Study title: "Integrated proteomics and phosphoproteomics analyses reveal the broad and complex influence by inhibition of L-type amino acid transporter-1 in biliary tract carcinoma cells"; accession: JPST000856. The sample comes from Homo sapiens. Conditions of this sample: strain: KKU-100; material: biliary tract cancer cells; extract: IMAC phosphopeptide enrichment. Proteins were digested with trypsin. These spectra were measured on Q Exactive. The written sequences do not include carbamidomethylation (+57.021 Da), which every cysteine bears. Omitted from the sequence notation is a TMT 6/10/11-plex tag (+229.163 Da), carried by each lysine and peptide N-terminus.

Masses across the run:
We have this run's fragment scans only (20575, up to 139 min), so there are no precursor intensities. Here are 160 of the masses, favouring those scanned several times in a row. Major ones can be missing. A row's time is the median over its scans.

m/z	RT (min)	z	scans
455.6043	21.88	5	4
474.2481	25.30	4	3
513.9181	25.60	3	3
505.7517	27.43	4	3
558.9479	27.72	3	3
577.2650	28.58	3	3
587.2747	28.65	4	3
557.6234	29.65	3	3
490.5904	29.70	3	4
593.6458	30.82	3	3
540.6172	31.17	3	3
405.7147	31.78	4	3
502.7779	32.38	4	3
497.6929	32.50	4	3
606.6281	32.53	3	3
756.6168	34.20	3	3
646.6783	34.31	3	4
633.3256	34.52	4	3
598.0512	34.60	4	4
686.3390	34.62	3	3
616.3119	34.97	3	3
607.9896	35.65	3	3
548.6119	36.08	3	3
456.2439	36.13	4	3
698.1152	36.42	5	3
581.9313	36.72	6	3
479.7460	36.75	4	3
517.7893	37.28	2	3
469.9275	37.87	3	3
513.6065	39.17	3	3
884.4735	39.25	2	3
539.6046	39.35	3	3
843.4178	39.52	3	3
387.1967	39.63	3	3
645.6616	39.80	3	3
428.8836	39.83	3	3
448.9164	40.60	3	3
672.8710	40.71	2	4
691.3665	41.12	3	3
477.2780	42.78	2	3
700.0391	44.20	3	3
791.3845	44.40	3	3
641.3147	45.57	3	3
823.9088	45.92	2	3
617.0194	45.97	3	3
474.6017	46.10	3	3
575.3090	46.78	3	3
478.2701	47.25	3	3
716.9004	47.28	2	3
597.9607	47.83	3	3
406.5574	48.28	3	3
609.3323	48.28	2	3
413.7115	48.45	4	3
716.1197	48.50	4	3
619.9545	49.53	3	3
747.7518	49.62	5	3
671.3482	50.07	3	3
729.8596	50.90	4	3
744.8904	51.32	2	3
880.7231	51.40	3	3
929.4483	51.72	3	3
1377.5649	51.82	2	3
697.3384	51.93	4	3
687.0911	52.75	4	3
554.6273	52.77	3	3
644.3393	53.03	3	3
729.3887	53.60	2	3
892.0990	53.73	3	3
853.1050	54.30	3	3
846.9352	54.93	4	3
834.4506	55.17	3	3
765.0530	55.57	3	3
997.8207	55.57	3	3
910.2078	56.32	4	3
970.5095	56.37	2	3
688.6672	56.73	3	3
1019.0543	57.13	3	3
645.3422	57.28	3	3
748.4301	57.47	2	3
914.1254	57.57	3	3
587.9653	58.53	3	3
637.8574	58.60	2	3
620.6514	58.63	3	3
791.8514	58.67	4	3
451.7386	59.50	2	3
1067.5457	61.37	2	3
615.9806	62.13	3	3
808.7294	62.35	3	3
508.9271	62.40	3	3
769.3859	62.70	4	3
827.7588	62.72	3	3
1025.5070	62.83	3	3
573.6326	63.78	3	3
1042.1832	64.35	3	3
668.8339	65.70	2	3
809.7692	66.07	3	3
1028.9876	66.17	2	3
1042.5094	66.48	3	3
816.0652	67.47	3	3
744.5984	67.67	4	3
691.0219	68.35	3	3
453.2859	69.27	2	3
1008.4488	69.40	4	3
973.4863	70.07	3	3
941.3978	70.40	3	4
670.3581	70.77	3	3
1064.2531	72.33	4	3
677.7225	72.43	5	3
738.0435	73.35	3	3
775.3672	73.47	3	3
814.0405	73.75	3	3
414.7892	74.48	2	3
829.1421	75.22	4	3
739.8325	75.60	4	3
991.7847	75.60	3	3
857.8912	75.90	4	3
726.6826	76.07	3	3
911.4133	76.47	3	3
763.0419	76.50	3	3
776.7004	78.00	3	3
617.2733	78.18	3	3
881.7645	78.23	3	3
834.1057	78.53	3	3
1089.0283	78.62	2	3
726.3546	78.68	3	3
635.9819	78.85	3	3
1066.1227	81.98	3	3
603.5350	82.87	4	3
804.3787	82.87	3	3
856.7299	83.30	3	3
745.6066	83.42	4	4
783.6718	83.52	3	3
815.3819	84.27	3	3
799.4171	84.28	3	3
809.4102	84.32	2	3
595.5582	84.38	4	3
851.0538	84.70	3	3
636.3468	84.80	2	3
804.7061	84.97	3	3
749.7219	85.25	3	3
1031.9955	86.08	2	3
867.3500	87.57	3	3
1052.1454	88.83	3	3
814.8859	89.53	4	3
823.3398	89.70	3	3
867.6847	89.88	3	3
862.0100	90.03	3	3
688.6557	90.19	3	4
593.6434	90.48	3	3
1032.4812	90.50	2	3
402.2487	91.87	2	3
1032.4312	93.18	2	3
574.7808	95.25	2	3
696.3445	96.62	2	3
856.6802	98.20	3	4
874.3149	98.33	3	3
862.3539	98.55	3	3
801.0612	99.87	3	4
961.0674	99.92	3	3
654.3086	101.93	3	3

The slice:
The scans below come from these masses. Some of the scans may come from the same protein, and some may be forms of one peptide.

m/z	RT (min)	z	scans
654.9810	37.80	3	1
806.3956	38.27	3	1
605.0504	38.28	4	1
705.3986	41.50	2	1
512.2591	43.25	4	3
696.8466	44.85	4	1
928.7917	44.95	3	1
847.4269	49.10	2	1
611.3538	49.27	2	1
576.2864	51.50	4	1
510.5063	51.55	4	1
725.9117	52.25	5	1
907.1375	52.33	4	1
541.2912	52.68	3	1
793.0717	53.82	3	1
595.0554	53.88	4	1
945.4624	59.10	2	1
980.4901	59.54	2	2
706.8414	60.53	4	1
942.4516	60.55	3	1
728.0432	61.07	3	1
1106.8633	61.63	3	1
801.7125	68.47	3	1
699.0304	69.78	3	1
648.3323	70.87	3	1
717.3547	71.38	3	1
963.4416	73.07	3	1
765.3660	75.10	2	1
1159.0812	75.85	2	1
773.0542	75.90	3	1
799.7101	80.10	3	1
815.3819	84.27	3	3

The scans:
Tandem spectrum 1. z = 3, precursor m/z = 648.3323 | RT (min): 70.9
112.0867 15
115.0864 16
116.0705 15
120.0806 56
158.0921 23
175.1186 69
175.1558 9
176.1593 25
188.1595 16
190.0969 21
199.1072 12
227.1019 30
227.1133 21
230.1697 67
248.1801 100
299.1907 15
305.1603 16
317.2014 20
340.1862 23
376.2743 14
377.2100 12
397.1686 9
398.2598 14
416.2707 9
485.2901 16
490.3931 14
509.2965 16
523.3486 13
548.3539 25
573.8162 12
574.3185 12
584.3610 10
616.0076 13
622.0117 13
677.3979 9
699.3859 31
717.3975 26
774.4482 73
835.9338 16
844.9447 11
Assignment: SVS(ph)VDESRPELIFR
Certainty: 0.85
Other possibilities: S(ph)VSVDESRPELIFR - 0.15
The fragments leave the site open.
Protein: Autophagy-related protein 2 homolog B (ATG2B, Q96BY7)
Peak assignments under the best match: R-NH3 immonium 112.0867, F immonium 120.0806, y1-NH3 158.0921, y1 175.1186, internal PE-CO 199.1072, internal PE 227.1019, whole tag 230.1697, y2-NH3 305.1603, b1 317.2014, internal PEL 340.1862, b2-H2O 398.2598, b2 416.2707, b3-H3PO4 485.2901, y8^2 509.2965, y4 548.3539, y9^2 573.8162, y9^2 M+1 574.3185, b4-H3PO4 584.3610, y5 677.3979, b5-H3PO4 699.3859, y6 774.4482

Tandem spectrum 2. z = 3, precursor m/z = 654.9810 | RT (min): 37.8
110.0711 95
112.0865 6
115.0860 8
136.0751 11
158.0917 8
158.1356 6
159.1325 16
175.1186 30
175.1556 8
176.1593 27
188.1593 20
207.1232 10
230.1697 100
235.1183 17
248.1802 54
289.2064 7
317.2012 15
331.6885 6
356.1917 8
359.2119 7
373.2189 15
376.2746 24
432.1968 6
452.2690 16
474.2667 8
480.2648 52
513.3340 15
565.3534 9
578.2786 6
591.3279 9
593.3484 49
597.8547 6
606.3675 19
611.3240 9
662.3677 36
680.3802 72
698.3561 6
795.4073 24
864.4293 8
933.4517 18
Assignment: SYISPHSS(ph)PSHTPTR
Certainty: 0.85
Other possibilities: SYISPHS(ph)SPSHTPTR - 0.10
The fragments leave the site open.
Protein: Autophagy-related protein 2 homolog B (ATG2B, Q96BY7)
Peak assignments under the best match: H immonium 110.0711, R-NH3 immonium 112.0865, Y immonium 136.0751, y1-NH3 158.0917, y1 175.1186, internal PH-CO 207.1232, whole tag 230.1697, internal PH 235.1183, a1 289.2064, b1 317.2012, y3-NH3 356.1917, y3 373.2189, a2 452.2690, y4 474.2667, b2 480.2648, a3 565.3534, b3 593.3484, y5 611.3240, b4-H2O 662.3677, b4 680.3802, y6 698.3561, y7 795.4073, y8-H3PO4 864.4293

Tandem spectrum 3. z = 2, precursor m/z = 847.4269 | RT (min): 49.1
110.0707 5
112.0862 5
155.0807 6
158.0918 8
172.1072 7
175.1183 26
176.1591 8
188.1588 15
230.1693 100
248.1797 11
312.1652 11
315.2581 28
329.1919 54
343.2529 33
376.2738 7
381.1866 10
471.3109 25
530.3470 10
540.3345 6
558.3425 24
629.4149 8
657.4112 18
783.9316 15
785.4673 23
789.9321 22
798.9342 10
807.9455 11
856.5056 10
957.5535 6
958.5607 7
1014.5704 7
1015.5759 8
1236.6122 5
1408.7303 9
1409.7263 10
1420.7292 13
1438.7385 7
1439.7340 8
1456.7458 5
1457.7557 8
Assignment: LQSVQATGPSS(ph)PGR
Certainty: 0.90
Other possibilities: LQSVQATGPS(ph)SPGR - 0.10
The fragments leave the site open.
Protein: Isoform 2 of Colorectal mutant cancer protein (MCC, P23508-2) (or a close relative)
Peak assignments under the best match: R-NH3 immonium 112.0862, internal GP 155.0807, y1-NH3 158.0918, y1 175.1183, whole tag 230.1693, y3-NH3 312.1652, a1 315.2581, y3 329.1919, b1 343.2529, b2 471.3109, a3 530.3470, b3-H2O 540.3345, b3 558.3425, a4 629.4149, b4 657.4112, b5 785.4673, b6 856.5056, b7 957.5535, b8 1014.5704, b8 M+1 1015.5759

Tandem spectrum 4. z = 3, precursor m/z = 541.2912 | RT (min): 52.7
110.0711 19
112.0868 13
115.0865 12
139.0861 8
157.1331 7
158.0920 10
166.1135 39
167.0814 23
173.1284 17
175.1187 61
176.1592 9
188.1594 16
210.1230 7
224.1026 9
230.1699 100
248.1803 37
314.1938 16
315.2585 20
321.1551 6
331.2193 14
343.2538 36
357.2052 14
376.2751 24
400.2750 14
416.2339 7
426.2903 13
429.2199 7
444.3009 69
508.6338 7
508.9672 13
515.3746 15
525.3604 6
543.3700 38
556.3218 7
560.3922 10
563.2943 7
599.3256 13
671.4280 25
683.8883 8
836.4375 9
Assignment: ITVQAS(ph)PGLDRR
Certainty: 0.99
Protein: Mitogen-activated protein kinase kinase kinase 11 (MAP3K11, Q16584)
Peak assignments: R-NH3 immonium 112.0868, y1-NH3 158.0920, y2^2 166.1135, y1 175.1187, whole tag 230.1699, y2-NH3 314.1938, a1 315.2585, y2 331.2193, b1 343.2538, y6^2 357.2052, b2-H2O 426.2903, y3-NH3 429.2199, b2 444.3009, prec-H3PO4^3 508.6338, a3 515.3746, b3-H2O 525.3604, b3 543.3700, y5-NH3 599.3256, b4 671.4280

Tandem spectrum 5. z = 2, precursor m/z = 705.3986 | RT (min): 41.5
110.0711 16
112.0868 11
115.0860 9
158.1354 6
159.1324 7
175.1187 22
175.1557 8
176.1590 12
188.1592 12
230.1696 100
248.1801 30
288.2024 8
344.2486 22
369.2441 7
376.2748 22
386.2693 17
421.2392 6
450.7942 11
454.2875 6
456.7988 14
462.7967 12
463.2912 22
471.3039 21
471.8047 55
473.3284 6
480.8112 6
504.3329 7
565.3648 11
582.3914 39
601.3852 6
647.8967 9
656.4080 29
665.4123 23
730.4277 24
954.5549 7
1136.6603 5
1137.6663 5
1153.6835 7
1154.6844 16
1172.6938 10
Assignment: RLT(ph)PEQK
Certainty: 0.99
Protein: Protein Shroom3 (SHROOM3, Q8TF72)
Peak assignments: R-NH3 immonium 112.0868, whole tag 230.1696, y1 376.2748, b1 386.2693, y2 504.3329, b3-H3PO4 582.3914, prec-H3PO4^2 656.4080, y4 730.4277

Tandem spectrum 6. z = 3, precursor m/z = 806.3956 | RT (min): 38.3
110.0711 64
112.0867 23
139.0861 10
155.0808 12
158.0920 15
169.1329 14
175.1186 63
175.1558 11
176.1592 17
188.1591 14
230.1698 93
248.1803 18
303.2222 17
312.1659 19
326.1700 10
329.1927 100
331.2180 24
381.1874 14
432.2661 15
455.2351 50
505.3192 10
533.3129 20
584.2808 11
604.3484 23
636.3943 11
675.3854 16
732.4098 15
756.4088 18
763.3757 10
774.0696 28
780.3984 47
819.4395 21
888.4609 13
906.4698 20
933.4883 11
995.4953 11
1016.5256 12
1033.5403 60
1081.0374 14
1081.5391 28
Assignment: TTTAAGSSHSRPGVPVEGS(ph)PGR
Certainty: 0.99
Protein: Metal transporter CNNM3 (CNNM3, Q8NE01)
Peak assignments: H immonium 110.0711, R-NH3 immonium 112.0867, internal PG 155.0808, y1-NH3 158.0920, y1 175.1186, whole tag 230.1698, a1 303.2222, y3-NH3 312.1659, internal PVE 326.1700, y3 329.1927, b1 331.2180, b2 432.2661, y5-H3PO4 455.2351, a3 505.3192, b3 533.3129, y6-H3PO4 584.2808, b4 604.3484, b5 675.3854, b6 732.4098, y8-H3PO4 780.3984, b7 819.4395, b8-H2O 888.4609, b8 906.4698, y11-H3PO4 1033.5403

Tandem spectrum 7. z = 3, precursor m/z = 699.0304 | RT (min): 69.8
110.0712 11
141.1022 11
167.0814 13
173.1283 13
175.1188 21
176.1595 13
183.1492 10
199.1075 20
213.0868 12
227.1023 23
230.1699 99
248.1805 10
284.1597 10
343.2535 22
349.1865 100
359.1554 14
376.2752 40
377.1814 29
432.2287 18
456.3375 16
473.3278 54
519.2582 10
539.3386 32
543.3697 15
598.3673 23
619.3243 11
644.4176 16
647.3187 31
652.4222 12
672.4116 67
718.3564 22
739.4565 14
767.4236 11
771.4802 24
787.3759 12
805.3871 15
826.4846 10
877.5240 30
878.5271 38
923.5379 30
Assignment: ILSEVT(ph)PDQSKPEN
Certainty: 0.50
Other possibilities: ILSEVTPDQS(ph)KPEN - 0.40
The fragments leave the site open.
Protein: Protein Mis18-beta (OIP5, O43482)
Peak assignments under the best match: whole tag 230.1699, b1 343.2535, y3 359.1554, b2 456.3375, b3 543.3697, a4 644.4176, b4 672.4116, b5 771.4802

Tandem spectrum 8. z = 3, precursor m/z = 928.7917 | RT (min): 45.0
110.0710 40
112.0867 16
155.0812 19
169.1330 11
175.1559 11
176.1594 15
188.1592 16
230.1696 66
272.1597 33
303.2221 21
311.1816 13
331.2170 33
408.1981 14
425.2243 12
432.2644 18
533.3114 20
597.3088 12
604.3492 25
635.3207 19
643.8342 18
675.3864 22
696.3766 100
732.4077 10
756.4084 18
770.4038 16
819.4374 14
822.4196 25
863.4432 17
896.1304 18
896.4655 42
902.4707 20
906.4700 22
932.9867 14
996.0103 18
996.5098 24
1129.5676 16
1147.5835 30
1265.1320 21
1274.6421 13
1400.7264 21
Relative to scan 6, this peptide measures about 367.19 Da heavier. Shared peaks include scan 6's b1, b2, b3, b4, b5, b6, b7 and b8. Moved by the same mass: that scan's y3 to 696.3766 (y7 here).
Assignment: TTTAAGSSHSRPGVPVEGS(ph)PGRNPGV
Certainty: 0.99
Protein: Metal transporter CNNM3 (CNNM3, Q8NE01)
Peak assignments: H immonium 110.0710, R-NH3 immonium 112.0867, internal PG 155.0812, whole tag 230.1696, y3 272.1597, a1 303.2221, internal RPG 311.1816, b1 331.2170, internal PGRN 425.2243, b2 432.2644, b3 533.3114, b4 604.3492, b11-NH3^2 635.3207, b11^2 643.8342, b5 675.3864, y7 696.3766, b6 732.4077, b14^2 770.4038, b7 819.4374, y9-H3PO4 822.4196, prec-H3PO4^3 896.1304, prec-H3PO4^3 M+1 896.4655, b8 906.4700, b17^2 932.9867, b19-H3PO4^2 996.0103, b19-H3PO4^2 M+1 996.5098, y12-H3PO4 1147.5835, y15-H3PO4 1400.7264

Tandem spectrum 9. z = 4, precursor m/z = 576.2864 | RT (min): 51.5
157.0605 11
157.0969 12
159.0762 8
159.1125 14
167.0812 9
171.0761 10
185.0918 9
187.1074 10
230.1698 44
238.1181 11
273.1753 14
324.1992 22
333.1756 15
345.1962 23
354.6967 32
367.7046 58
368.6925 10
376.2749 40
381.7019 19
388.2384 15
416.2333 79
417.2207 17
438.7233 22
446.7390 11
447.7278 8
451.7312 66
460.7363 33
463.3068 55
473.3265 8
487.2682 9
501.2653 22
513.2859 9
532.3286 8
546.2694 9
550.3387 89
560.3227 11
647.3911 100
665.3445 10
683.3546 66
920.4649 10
Assignment: DAPTS(ph)PASVASSSSTPSSK
Certainty: 0.60
Other possibilities: DAPT(ph)SPASVASSSSTPSSK - 0.15
The fragments leave the site open.
Protein: Transducin-like enhancer protein 3 (TLE3, Q04726), if the peptide is right
Peak assignments under the best match: internal PS-CO 157.0969, internal AS 159.0762, internal SV-CO 159.1125, internal PS-H2O 167.0812, internal PS 185.0918, internal SV 187.1074, whole tag 230.1698, y4^2 324.1992, b1 345.1962, y1 376.2749, a2 388.2384, b2 416.2333, y2 463.3068, b3 513.2859, y3-H2O 532.3286, y3 550.3387, y4 647.3911, b5-H3PO4 683.3546

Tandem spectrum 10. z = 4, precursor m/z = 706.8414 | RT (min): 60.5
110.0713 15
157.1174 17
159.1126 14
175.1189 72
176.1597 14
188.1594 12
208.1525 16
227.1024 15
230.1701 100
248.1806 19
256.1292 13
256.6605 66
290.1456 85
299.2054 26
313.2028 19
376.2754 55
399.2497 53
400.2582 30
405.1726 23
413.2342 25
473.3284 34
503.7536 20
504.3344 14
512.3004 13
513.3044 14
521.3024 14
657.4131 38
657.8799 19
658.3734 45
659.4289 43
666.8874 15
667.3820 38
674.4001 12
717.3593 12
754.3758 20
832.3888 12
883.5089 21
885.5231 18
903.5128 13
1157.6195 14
Assignment: RGS(ph)ISSM(ox)SSVSSVLDEKDDDR
Certainty: 0.85
Protein: Rabenosyn-5 (RBSN, Q9H1K0)
Peak assignments: y1 175.1189, whole tag 230.1701, b3-H3PO4^2 256.6605, y2 290.1456, b4-H3PO4^2 313.2028, y3 405.1726, y6^2 503.7536, internal DEKD 717.3593, y11^2 754.3758

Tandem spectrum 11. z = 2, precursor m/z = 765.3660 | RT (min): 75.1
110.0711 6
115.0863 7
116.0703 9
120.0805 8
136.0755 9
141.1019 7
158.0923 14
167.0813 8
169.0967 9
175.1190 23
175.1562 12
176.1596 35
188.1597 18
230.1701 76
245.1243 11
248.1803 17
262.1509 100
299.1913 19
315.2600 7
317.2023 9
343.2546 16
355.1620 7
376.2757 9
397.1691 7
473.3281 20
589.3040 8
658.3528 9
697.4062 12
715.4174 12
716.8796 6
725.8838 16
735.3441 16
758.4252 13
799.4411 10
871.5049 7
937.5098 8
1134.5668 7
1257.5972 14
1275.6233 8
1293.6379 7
Assignment: S(ph)LGLDINMDSR
Certainty: 0.90
Protein: Centromere protein N (CENPN, Q96H22)
Peak assignments: y1-NH3 158.0923, y1 175.1190, whole tag 230.1701, y2-NH3 245.1243, y2 262.1509, b1 397.1691, b5-H3PO4 697.4062, y6 735.3441

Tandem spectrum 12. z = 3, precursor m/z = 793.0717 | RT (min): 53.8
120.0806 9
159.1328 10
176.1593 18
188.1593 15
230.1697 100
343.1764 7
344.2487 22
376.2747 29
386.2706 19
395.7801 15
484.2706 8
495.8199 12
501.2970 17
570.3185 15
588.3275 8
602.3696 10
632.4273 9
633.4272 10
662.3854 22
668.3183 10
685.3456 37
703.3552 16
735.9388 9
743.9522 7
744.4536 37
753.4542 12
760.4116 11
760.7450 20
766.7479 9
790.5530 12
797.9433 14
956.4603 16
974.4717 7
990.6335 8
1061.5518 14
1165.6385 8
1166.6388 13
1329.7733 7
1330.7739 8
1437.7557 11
Assignment: RDS(ph)DGVDGFEAEGKK
Certainty: 0.99
Protein: Zinc finger RNA-binding protein (ZFR, Q96KR1)
Peak assignments: F immonium 120.0806, whole tag 230.1697, b4-H3PO4^2 343.1764, y1 376.2747, b1 386.2706, y3^2 395.7801, b2-NH3 484.2706, y5^2 495.8199, b2 501.2970, b3-H3PO4 570.3185, y8^2 662.3854, b4-H3PO4 685.3456, prec-H3PO4^3 760.4116, prec-H3PO4^3 M+1 760.7450, y3 790.5530, y11^2 797.9433, b7-H3PO4 956.4603, y5 990.6335

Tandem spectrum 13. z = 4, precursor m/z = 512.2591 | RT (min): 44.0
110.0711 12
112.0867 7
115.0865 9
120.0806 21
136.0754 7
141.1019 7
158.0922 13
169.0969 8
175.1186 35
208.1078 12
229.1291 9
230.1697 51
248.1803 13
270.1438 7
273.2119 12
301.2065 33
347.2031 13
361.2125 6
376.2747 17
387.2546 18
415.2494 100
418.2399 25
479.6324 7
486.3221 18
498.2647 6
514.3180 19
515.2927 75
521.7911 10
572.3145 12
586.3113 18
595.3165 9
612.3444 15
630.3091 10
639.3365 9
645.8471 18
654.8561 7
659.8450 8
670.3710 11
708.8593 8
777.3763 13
Assignment: ANVSS(ph)PHREFPPATAR
Certainty: 0.80
Other possibilities: ANVS(ph)SPHREFPPATAR - 0.15
The fragments leave the site open.
Protein: Proteasome inhibitor PI31 subunit (PSMF1, Q92530)
Peak assignments under the best match: H immonium 110.0711, R-NH3 immonium 112.0867, F immonium 120.0806, internal PA-CO 141.1019, y1-NH3 158.0922, internal PA 169.0969, y1 175.1186, y2-NH3 229.1291, whole tag 230.1697, internal PAT 270.1438, a1 273.2119, b1 301.2065, y3 347.2031, a2 387.2546, b2 415.2494, y4 418.2399, a3 486.3221, y5-NH3 498.2647, b3 514.3180, y5 515.2927, y6-NH3 595.3165, y6 612.3444, b5-H3PO4 670.3710

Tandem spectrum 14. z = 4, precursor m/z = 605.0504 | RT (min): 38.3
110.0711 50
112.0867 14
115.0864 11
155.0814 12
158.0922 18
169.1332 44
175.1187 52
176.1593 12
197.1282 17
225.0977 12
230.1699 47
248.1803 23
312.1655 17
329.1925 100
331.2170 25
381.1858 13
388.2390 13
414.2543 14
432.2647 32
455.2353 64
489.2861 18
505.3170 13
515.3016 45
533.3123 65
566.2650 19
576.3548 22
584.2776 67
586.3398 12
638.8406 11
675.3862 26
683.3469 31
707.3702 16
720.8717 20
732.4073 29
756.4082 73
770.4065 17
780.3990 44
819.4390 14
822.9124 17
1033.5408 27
Same neutral mass as scan 6, in a different charge state and at about the same time. Shared peaks include scan 6's b1, b2, b3, b5, b6, b7, y1 and y3.
Assignment: TTTAAGSSHSRPGVPVEGS(ph)PGR
Certainty: 0.99
Protein: Metal transporter CNNM3 (CNNM3, Q8NE01)
Peak assignments: H immonium 110.0711, R-NH3 immonium 112.0867, internal PG 155.0814, y1-NH3 158.0922, internal VP-CO 169.1332, y1 175.1187, internal VP 197.1282, internal SH 225.0977, whole tag 230.1699, y3-NH3 312.1655, y3 329.1925, b1 331.2170, b2-H2O 414.2543, b2 432.2647, y5-H3PO4 455.2353, a3 505.3170, b3-H2O 515.3016, b3 533.3123, y11^2 566.2650, y6-H3PO4 584.2776, b4-H2O 586.3398, y13-H3PO4^2 638.8406, b5 675.3862, y7-H3PO4 683.3469, y14-H3PO4^2 707.3702, b13^2 720.8717, b6 732.4073, b14^2 770.4065, y8-H3PO4 780.3990, b7 819.4390, y17-H3PO4^2 822.9124, y11-H3PO4 1033.5408

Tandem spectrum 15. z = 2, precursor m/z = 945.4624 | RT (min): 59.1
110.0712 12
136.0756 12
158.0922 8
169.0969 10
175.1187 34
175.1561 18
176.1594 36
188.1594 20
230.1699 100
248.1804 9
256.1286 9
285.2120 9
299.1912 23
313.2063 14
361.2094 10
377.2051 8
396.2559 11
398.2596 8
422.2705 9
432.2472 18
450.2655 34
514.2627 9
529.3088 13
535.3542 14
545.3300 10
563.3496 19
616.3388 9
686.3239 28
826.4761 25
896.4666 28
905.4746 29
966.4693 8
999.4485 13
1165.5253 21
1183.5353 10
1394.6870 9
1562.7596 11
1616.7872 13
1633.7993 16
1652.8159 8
Assignment: S(ph)VDVLNTTPRRS(ph)R
Certainty: 0.25
Other possibilities: S(ph)VDVLNTT(ph)PRRSR - 0.25; S(ph)VDVLNT(ph)TPRRSR - 0.05
The fragments leave the site open.
Protein: Protein spire homolog 2 (SPIRE2, Q8WWL2), if the peptide is right
Peak assignments under the best match: y1-NH3 158.0922, y1 175.1187, whole tag 230.1699, b2-H3PO4 398.2596, prec-H3PO4^2 896.4666, y11 1394.6870

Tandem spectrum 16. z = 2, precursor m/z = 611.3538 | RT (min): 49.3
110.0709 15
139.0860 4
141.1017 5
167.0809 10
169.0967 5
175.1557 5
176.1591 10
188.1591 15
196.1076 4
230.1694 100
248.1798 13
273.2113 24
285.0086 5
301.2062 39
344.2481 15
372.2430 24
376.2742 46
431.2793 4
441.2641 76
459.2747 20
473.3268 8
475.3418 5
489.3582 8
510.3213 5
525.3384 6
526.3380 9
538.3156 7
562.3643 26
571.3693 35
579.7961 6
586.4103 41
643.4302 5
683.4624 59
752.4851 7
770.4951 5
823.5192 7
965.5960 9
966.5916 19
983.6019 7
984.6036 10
Assignment: AAS(ph)PPLK
Certainty: 0.99
Protein: E3 ubiquitin-protein ligase DTX3L (DTX3L, Q8TDB6)
Peak assignments: whole tag 230.1694, a1 273.2113, b1 301.2062, a2 344.2481, b2 372.2430, y1 376.2742, b3-H3PO4 441.2641, y2 489.3582, b4-H3PO4 538.3156, prec-H3PO4^2 562.3643, y3 586.4103, y4 683.4624, y5-H3PO4 752.4851, y6-H3PO4 823.5192

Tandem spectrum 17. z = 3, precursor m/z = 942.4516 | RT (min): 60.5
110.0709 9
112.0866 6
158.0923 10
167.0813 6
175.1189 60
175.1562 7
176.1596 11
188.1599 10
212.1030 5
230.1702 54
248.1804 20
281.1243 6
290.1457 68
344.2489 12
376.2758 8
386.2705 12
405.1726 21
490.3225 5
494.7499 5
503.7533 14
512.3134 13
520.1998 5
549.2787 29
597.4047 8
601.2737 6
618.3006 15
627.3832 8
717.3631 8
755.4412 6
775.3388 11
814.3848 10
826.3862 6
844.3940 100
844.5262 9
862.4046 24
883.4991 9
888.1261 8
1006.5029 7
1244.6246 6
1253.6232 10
Assignment: RGS(ph)ISSM(ox)SSVSSVLDEKDDDR via the M+1 peak
Certainty: 0.35
Other possibilities: RGSIS(ph)SM(ox)SSVSSVLDEKDDDR via the M+1 peak - 0.15; RGSISS(ph)M(ox)SSVSSVLDEKDDDR via the M+1 peak - 0.10; RGSISSM(ox)S(ph)SVSSVLDEKDDDR via the M+1 peak - 0.10
The fragments leave the site open.
Protein: Rabenosyn-5 (RBSN, Q9H1K0), if the peptide is right
Peak assignments under the best match: R-NH3 immonium 112.0866, y1-NH3 158.0923, y1 175.1189, whole tag 230.1702, y2 290.1457, b1 386.2705, y3 405.1726, y6-H2O^2 494.7499, y6^2 503.7533, b3-H3PO4 512.3134, y4 520.1998, internal DEKD 717.3631, y6 1006.5029

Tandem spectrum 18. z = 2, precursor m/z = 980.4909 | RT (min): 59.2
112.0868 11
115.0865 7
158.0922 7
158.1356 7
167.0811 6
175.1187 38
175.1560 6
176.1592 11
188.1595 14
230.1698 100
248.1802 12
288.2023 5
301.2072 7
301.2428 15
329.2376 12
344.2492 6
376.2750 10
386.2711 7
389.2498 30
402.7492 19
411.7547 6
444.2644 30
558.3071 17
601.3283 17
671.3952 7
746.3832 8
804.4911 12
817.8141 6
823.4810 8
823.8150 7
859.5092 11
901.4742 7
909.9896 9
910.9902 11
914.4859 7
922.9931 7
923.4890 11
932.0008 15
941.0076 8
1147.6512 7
Assignment: VDNLTYRTS(ph)PDTLR
Certainty: 0.75
Other possibilities: VDNLT(ph)YRTSPDTLR - 0.10; VDNLTYRT(ph)SPDTLR - 0.10
The fragments leave the site open.
Protein: Serine/arginine-rich splicing factor 2 (SRSF2, Q01130)
Peak assignments under the best match: R-NH3 immonium 112.0868, y1-NH3 158.0922, y1 175.1187, whole tag 230.1698, y2 288.2023, a1 301.2428, b1 329.2376, y3 389.2498, b2 444.2644, b3 558.3071, y5 601.3283, b4 671.3952

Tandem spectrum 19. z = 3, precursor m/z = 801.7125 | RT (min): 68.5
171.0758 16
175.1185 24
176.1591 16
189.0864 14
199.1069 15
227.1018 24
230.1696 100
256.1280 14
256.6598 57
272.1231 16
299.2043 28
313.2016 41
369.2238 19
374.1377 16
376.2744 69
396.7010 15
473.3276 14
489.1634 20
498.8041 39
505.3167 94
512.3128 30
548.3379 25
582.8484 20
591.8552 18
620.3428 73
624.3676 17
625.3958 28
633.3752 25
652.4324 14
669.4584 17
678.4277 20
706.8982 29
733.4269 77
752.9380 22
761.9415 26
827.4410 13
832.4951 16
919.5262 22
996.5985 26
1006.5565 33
Assignment: RGS(ph)IS(ph)SM(ox)SSVSSVLDEK
Certainty: 0.70
Other possibilities: RGS(ph)ISSM(ox)S(ph)SVSSVLDEK - 0.10; RGS(ph)ISSM(ox)SS(ph)VSSVLDEK - 0.10; RGS(ph)ISS(ph)M(ox)SSVSSVLDEK - 0.05
The fragments leave the site open.
Protein: Rabenosyn-5 (RBSN, Q9H1K0)
Peak assignments under the best match: whole tag 230.1696, b3-H3PO4^2 256.6598, b4-H3PO4^2 313.2016, y1 376.2744, b5-H3PO4^2 396.7010, y2 505.3167, b3-H3PO4 512.3128, y3 620.3428, b4-H3PO4 625.3958, y4 733.4269, y5 832.4951, y6 919.5262, y7 1006.5565

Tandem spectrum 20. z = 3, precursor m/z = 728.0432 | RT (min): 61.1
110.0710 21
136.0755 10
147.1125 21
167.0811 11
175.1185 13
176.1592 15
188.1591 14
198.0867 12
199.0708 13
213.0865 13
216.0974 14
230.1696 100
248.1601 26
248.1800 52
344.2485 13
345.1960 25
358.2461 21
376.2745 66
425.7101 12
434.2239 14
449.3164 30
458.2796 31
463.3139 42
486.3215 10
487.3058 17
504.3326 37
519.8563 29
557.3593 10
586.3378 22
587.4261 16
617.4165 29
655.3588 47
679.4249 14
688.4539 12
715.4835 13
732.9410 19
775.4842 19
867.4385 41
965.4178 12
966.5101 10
Assignment: DLQS(ph)PDVQSQSALQK
Certainty: 0.99
Protein: Isoform 2 of Colorectal mutant cancer protein (MCC, P23508-2)
Peak assignments: whole tag 230.1696, b1 345.1960, y1 376.2745, b2 458.2796, y2-H2O 486.3215, y2-NH3 487.3058, y2 504.3326, b3 586.3378, y3 617.4165, b4-H3PO4 655.3588, y4 688.4539, y5 775.4842, b6-H3PO4 867.4385, b6 965.4178, b7-H3PO4 966.5101

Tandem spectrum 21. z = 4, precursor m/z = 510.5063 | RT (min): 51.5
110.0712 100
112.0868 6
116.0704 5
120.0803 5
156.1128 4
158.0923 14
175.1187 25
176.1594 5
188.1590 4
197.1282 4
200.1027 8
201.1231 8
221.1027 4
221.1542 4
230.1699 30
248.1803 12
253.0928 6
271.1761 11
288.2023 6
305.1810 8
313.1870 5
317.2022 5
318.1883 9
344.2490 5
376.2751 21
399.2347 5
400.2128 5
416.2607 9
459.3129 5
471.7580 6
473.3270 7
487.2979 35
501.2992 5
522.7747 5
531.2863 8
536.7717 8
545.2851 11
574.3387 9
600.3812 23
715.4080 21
Assignment: RDRS(ph)FSEHDLAQLR
Certainty: 0.50
Other possibilities: RDRSFS(ph)EHDLAQLR - 0.50
The fragments leave the site open.
Protein: Protein spire homolog 2 (SPIRE2, Q8WWL2)
Peak assignments under the best match: H immonium 110.0712, R-NH3 immonium 112.0868, F immonium 120.0803, y1-NH3 158.0923, y1 175.1187, internal AQ 200.1027, whole tag 230.1699, internal HD 253.0928, y2-NH3 271.1761, y2 288.2023, internal LAQ 313.1870, y3-NH3 399.2347, y3 416.2607, y4 487.2979, b2 501.2992, b7-H3PO4^2 545.2851, y5 600.3812, y6 715.4080

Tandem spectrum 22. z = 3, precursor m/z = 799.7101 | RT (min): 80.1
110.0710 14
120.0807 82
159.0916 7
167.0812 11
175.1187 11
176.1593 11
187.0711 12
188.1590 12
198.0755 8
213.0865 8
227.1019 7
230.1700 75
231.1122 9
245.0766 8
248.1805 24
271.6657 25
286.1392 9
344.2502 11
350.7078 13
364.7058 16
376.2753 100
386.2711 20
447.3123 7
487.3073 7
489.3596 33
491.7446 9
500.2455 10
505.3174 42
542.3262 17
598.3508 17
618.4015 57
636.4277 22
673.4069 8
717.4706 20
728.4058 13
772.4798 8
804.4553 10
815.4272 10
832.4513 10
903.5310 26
Assignment: RSS(ph)WSS(ph)DEGIGEVLEK
Certainty: 0.60
Other possibilities: RS(ph)SWSS(ph)DEGIGEVLEK - 0.30; RSS(ph)WS(ph)SDEGIGEVLEK - 0.10
The fragments leave the site open.
Protein: Transmembrane protein 94 (TMEM94, Q12767)
Peak assignments under the best match: W immonium 159.0916, internal EG 187.0711, whole tag 230.1700, internal DE 245.0766, b3-H3PO4^2 271.6657, internal GEV 286.1392, b4-H3PO4^2 364.7058, y1 376.2753, b1 386.2711, y2-H2O 487.3073, y2 505.3174, b3-H3PO4 542.3262, y3 618.4015, y4 717.4706, b4-H3PO4 728.4058, b5-H3PO4 815.4272, y6 903.5310

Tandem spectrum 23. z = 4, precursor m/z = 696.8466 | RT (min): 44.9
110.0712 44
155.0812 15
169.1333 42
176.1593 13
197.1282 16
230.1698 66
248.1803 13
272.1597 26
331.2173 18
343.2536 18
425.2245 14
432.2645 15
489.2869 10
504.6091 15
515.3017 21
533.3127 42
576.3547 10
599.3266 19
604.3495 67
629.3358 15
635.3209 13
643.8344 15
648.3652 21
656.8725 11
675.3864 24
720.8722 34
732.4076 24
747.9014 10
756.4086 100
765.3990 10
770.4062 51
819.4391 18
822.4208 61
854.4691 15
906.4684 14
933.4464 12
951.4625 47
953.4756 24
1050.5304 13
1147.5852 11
Same neutral mass as scan 8, in a different charge state and at about the same time. Recurring here: scan 8's b4, b5, b6, b7, b8, b11^2, b14^2 and y3.
Assignment: TTTAAGSSHSRPGVPVEGS(ph)PGRNPGV
Certainty: 0.99
Protein: Metal transporter CNNM3 (CNNM3, Q8NE01)
Peak assignments: H immonium 110.0712, internal PG 155.0812, internal VP-CO 169.1333, internal VP 197.1282, whole tag 230.1698, y3 272.1597, b1 331.2173, internal PGRN 425.2245, b2 432.2645, b3-H2O 515.3017, b3 533.3127, a4 576.3547, y6 599.3266, b4 604.3495, b11-NH3^2 635.3209, b11^2 643.8344, b5 675.3864, b13^2 720.8722, b6 732.4076, y8-H3PO4 765.3990, b14^2 770.4062, b7 819.4391, y9-H3PO4 822.4208, b8 906.4684, y10-H3PO4 951.4625, y11-H3PO4 1050.5304, y12-H3PO4 1147.5852

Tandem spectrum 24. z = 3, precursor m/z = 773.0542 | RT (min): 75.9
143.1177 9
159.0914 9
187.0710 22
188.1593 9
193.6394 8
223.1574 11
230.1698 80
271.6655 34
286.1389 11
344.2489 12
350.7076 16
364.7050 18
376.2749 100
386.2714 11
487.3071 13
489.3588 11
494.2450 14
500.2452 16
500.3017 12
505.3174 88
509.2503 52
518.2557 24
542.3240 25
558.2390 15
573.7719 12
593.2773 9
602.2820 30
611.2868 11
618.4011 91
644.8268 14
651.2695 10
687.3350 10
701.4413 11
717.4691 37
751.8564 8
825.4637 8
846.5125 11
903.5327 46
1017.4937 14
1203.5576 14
Assignment: RSS(ph)WSSDEGIGEVLEK
Certainty: 0.65
Other possibilities: RS(ph)SWSSDEGIGEVLEK - 0.30
The fragments leave the site open.
Protein: Transmembrane protein 94 (TMEM94, Q12767)
Peak assignments under the best match: W immonium 159.0914, internal EG 187.0710, b1^2 193.6394, whole tag 230.1698, b3-H3PO4^2 271.6655, internal GEV 286.1389, b4-H3PO4^2 364.7050, y1 376.2749, b1 386.2714, y2-H2O 487.3071, y7-NH3^2 500.3017, y2 505.3174, b7-H3PO4^2 509.2503, b3-H3PO4 542.3240, b7^2 558.2390, b8-H3PO4^2 573.7719, b9-H3PO4^2 602.2820, y3 618.4011, b9^2 651.2695, b11-H3PO4^2 687.3350, y4 717.4691, b12-H3PO4^2 751.8564, y5 846.5125, y6 903.5327, b7-H3PO4 1017.4937, b9-H3PO4 1203.5576

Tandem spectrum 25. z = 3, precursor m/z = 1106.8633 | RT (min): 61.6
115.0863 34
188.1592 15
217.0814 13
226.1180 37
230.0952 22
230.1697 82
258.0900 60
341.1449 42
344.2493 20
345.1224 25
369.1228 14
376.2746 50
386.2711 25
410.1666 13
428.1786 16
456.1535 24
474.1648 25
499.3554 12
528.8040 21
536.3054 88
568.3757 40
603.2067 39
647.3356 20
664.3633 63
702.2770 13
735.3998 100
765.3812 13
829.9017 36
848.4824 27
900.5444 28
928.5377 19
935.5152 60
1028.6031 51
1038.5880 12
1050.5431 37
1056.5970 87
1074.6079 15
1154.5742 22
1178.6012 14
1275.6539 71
Assignment: RISSS(ph)SVQPCSEEVSTPQDSLAQCK
Certainty: 0.30
Other possibilities: RIS(ph)SSSVQPCSEEVSTPQDSLAQCK - 0.25; RISSSS(ph)VQPCSEEVSTPQDSLAQCK - 0.25; RISS(ph)SSVQPCSEEVSTPQDSLAQCK - 0.15
The fragments leave the site open.
Protein: Probable helicase with zinc finger domain (HELZ, P42694)
Peak assignments under the best match: internal SE 217.0814, internal QP 226.1180, internal PC-CO 230.0952, whole tag 230.1697, internal PC 258.0900, internal PQD 341.1449, internal PCS 345.1224, y1 376.2746, b1 386.2711, internal PQDS 428.1786, internal PCSE 474.1648, b2 499.3554, b8-H3PO4^2 528.8040, y2 536.3054, b3-H2O 568.3757, internal PCSEE 603.2067, y3-NH3 647.3356, y3 664.3633, internal PCSEEV 702.2770, y4 735.3998, b12-H3PO4^2 765.3812, b13-H3PO4^2 829.9017, y5 848.4824, b7-H3PO4 928.5377, y6 935.5152, y7 1050.5431, b8-H3PO4 1056.5970, b8 1154.5742, y8 1178.6012, y9 1275.6539

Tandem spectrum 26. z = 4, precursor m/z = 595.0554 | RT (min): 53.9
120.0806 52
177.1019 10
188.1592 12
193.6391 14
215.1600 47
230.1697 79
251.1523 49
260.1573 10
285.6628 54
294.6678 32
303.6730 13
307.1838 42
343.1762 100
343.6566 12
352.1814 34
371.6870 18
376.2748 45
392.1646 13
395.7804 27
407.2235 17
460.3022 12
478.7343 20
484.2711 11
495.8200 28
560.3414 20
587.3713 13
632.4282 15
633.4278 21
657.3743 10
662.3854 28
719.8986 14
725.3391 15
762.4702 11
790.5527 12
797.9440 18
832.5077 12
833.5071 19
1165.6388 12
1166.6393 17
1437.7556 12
The same neutral mass as scan 12, in a different charge state and at about the same time. Shared peaks include that scan's y1, y3, y3^2, y5^2, y8^2 and y11^2.
Assignment: RDS(ph)DGVDGFEAEGKK
Certainty: 0.99
Protein: Zinc finger RNA-binding protein (ZFR, Q96KR1)
Peak assignments: F immonium 120.0806, b1^2 193.6391, whole tag 230.1697, b2^2 251.1523, b3-H3PO4^2 285.6628, b4-H3PO4^2 343.1762, b5-H3PO4^2 371.6870, y1 376.2748, b4^2 392.1646, y3^2 395.7804, y4^2 460.3022, b7-H3PO4^2 478.7343, b2-NH3 484.2711, y5^2 495.8200, y6^2 560.3414, y8^2 662.3854, y9^2 719.8986, y3 790.5527, y11^2 797.9440

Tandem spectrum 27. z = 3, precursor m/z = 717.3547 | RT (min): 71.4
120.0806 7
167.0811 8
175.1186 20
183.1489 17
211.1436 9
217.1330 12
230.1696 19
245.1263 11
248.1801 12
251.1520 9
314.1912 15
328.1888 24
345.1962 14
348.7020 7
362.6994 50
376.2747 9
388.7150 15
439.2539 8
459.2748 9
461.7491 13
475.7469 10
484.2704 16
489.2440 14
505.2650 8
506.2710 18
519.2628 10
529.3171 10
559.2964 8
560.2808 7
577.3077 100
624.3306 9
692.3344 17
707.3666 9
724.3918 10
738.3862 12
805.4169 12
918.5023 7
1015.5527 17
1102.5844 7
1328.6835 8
Assignment: DRPGS(ph)PESPLLDAPFSR
Certainty: 0.99
Protein: Protein Shroom3 (SHROOM3, Q8TF72)
Peak assignments: F immonium 120.0806, y1 175.1186, internal PL-CO 183.1489, internal PL 211.1436, whole tag 230.1696, y2-NH3 245.1263, b2^2 251.1520, b4^2 328.1888, b1 345.1962, b5-H3PO4^2 362.6994, internal PLLD 439.2539, b7-H3PO4^2 475.7469, b2-NH3 484.2704, y4-NH3 489.2440, y4 506.2710, b8-H3PO4^2 519.2628, y5-H2O 559.2964, y5-NH3 560.2808, y5 577.3077, b10-H3PO4^2 624.3306, y6 692.3344, b5-H3PO4 724.3918, b12-H3PO4^2 738.3862, y7 805.4169, y8 918.5023, y9 1015.5527, y10 1102.5844, y12 1328.6835

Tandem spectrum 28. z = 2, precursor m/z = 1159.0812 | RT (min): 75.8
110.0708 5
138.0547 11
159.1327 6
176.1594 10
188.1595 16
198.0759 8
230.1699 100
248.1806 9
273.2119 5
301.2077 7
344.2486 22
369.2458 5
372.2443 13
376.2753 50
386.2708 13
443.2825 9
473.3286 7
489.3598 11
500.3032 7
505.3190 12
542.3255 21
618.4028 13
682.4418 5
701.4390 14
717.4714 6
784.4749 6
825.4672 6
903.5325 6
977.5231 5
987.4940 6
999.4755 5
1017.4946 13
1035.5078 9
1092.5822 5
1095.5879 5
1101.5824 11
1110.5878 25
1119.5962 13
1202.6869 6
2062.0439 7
Assignment: RSS(ph)WSSDEGIGEVLEK
Certainty: 0.35
Other possibilities: RSSWSS(ph)DEGIGEVLEK - 0.25; RSSWS(ph)SDEGIGEVLEK - 0.20; RS(ph)SWSSDEGIGEVLEK - 0.15
The fragments leave the site open.
Protein: Transmembrane protein 94 (TMEM94, Q12767)
Peak assignments under the best match: whole tag 230.1699, y1 376.2753, b1 386.2708, y2 505.3190, b3-H3PO4 542.3255, y3 618.4028, y4 717.4714, y6 903.5325, b7-H3PO4 1017.4946, y9 1202.6869

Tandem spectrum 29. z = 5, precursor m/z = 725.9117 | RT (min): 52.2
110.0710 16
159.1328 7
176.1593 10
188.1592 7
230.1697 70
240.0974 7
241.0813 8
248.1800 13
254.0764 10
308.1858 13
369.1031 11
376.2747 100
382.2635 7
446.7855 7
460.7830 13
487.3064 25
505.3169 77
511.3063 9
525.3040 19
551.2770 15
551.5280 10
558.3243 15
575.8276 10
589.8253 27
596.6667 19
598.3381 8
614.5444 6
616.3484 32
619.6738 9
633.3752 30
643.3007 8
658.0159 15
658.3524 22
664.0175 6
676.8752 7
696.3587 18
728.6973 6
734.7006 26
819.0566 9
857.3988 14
Assignment: KGFEEEHKDS(ph)DDDS(ph)S(ph)DDEQEK
Certainty: 0.75
Protein: Splicing factor 3B subunit 2 (SF3B2, Q13435), if the peptide is right
Peak assignments: H immonium 110.0710, whole tag 230.1697, y3-H2O^2 308.1858, y1 376.2747, b4^2 460.7830, y2-H2O 487.3064, y2 505.3169, b5^2 525.3040, b8^3 558.3243, b6^2 589.8253, b9^3 596.6667, y3-NH3 616.3484, y3 633.3752, b7^2 658.3524

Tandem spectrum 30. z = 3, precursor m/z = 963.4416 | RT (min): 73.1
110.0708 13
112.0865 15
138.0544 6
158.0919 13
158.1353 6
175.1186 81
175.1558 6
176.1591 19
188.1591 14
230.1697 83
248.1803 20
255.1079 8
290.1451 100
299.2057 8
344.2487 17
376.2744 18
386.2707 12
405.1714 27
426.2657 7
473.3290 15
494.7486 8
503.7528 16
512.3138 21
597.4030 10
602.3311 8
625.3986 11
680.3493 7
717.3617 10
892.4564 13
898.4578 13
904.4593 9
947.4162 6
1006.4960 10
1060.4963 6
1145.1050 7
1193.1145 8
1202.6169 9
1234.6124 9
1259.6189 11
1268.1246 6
Assignment: RGS(ph)ISSMSSVSS(ph)VLDEKDDDR
Certainty: 0.15
Other possibilities: RGS(ph)ISSMSSVS(ph)SVLDEKDDDR - 0.15; RGS(ph)IS(ph)SMSSVSSVLDEKDDDR - 0.10; RGS(ph)ISS(ph)MSSVSSVLDEKDDDR - 0.10
The fragments leave the site open.
Protein: Rabenosyn-5 (RBSN, Q9H1K0), if the peptide is right
Peak assignments under the best match: R-NH3 immonium 112.0865, y1-NH3 158.0919, y1 175.1186, whole tag 230.1697, y2 290.1451, b1 386.2707, y3 405.1714, b2-NH3 426.2657, y6-H2O^2 494.7486, y6^2 503.7528, b3-H3PO4 512.3138, internal DEK 602.3311, b4-H3PO4 625.3986, internal DEKD 717.3617, y6 1006.4960, y8 1234.6124

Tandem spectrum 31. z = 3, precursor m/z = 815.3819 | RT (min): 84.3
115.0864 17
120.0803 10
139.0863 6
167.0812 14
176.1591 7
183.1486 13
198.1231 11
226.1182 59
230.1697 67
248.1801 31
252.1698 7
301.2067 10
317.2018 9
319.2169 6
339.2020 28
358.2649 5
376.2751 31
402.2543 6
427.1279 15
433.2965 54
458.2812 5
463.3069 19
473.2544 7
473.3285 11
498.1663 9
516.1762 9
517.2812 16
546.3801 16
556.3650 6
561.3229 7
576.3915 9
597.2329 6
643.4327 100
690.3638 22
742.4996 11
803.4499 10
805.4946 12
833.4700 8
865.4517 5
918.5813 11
Assignment: unknown

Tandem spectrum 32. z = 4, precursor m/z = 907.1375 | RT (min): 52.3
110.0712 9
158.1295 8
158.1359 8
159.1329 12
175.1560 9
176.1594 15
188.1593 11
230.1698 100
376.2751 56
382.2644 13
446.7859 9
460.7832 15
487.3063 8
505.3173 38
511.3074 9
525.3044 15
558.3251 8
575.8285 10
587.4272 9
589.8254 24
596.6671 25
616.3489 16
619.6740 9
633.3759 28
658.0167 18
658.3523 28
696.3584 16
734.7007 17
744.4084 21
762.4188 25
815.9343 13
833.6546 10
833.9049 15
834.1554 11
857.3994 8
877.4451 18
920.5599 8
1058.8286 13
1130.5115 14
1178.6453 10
Assignment: KGFEEEHKDS(ph)DDDS(ph)S(ph)DDEQEK
Certainty: 0.90
Protein: Splicing factor 3B subunit 2 (SF3B2, Q13435)
Peak assignments: H immonium 110.0712, whole tag 230.1698, y1 376.2751, b4^2 460.7832, y2-H2O 487.3063, y2 505.3173, b5^2 525.3044, b8^3 558.3251, b1 587.4272, b6^2 589.8254, b9^3 596.6671, y3-NH3 616.3489, y3 633.3759, b7^2 658.3523, y4-H2O 744.4084, y4 762.4188, y5 877.4451, b4 920.5599, b6 1178.6453

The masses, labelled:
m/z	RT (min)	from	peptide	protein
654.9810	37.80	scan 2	SYISPHSS(ph)PSHTPTR (site uncertain)	ATG2B
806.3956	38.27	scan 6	TTTAAGSSHSRPGVPVEGS(ph)PGR	CNNM3
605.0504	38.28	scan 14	TTTAAGSSHSRPGVPVEGS(ph)PGR	CNNM3
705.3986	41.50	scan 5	RLT(ph)PEQK	SHROOM3
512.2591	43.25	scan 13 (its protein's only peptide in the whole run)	ANVSS(ph)PHREFPPATAR (site uncertain)	PSMF1 (rests on one peptide)
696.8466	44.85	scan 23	TTTAAGSSHSRPGVPVEGS(ph)PGRNPGV	CNNM3
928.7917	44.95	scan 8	TTTAAGSSHSRPGVPVEGS(ph)PGRNPGV	CNNM3
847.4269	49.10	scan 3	LQSVQATGPSS(ph)PGR (site uncertain)	MCC (or a close relative)
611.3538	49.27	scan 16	AAS(ph)PPLK	DTX3L
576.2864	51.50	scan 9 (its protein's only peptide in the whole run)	DAPTS(ph)PASVASSSSTPSSK (uncertain)	TLE3, if the peptide is right (rests on one peptide)
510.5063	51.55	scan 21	RDRS(ph)FSEHDLAQLR (site uncertain)	SPIRE2
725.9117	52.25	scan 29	KGFEEEHKDS(ph)DDDS(ph)S(ph)DDEQEK (uncertain)	SF3B2, if the peptide is right
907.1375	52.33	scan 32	KGFEEEHKDS(ph)DDDS(ph)S(ph)DDEQEK	SF3B2
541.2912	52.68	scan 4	ITVQAS(ph)PGLDRR	MAP3K11
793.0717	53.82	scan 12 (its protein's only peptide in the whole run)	RDS(ph)DGVDGFEAEGKK	ZFR (rests on one peptide)
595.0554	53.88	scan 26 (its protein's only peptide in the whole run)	RDS(ph)DGVDGFEAEGKK	ZFR (rests on one peptide)
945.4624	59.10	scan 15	S(ph)VDVLNTTPRRS(ph)R (only a guess)	SPIRE2, if the peptide is right
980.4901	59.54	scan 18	VDNLTYRTS(ph)PDTLR (site uncertain)	SRSF2
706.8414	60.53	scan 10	RGS(ph)ISSM(ox)SSVSSVLDEKDDDR	RBSN
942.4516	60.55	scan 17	RGS(ph)ISSM(ox)SSVSSVLDEKDDDR via the M+1 peak (only a guess)	RBSN, if the peptide is right
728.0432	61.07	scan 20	DLQS(ph)PDVQSQSALQK	MCC
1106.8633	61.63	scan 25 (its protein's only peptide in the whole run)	RISSS(ph)SVQPCSEEVSTPQDSLAQCK (site uncertain)	HELZ (rests on one peptide)
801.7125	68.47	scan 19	RGS(ph)IS(ph)SM(ox)SSVSSVLDEK (site uncertain)	RBSN
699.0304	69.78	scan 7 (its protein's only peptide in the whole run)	ILSEVT(ph)PDQSKPEN (site uncertain)	OIP5 (rests on one peptide)
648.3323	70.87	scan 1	SVS(ph)VDESRPELIFR (site uncertain)	ATG2B
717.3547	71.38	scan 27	DRPGS(ph)PESPLLDAPFSR	SHROOM3
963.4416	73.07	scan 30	RGS(ph)ISSMSSVSS(ph)VLDEKDDDR (only a guess)	RBSN, if the peptide is right
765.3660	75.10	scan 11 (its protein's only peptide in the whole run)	S(ph)LGLDINMDSR	CENPN (rests on one peptide)
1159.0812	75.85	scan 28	RSS(ph)WSSDEGIGEVLEK (site uncertain)	TMEM94
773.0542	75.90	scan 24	RSS(ph)WSSDEGIGEVLEK (site uncertain)	TMEM94
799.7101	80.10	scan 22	RSS(ph)WSS(ph)DEGIGEVLEK (site uncertain)	TMEM94
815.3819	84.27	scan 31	unknown	-

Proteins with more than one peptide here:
- Scans 1 and 2: 2 peptides of Autophagy-related protein 2 homolog B (ATG2B, Q96BY7). These scans cover residues 495-508 and 1576-1590 of its 2078 residues.
- Scans 3 and 20: 2 peptides of Isoform 2 of Colorectal mutant cancer protein (MCC, P23508-2). These scans cover residues 156-170 and 474-487 of its 1019 residues. 1 of the peptides could also come from a close relative.
- Scans 5 and 27: 2 peptides of Protein Shroom3 (SHROOM3, Q8TF72). These scans cover residues 906-922 and 1010-1016 of its 1996 residues.
- Scans 6, 8, 14 and 23: 2 peptides of Metal transporter CNNM3 (CNNM3, Q8NE01). These scans cover residues 682-707 of its 707 residues.
- Scans 10 and 19: 2 peptides of Rabenosyn-5 (RBSN, Q9H1K0). These scans cover residues 228-248 of its 784 residues. Scans 17 and 30 may belong here too.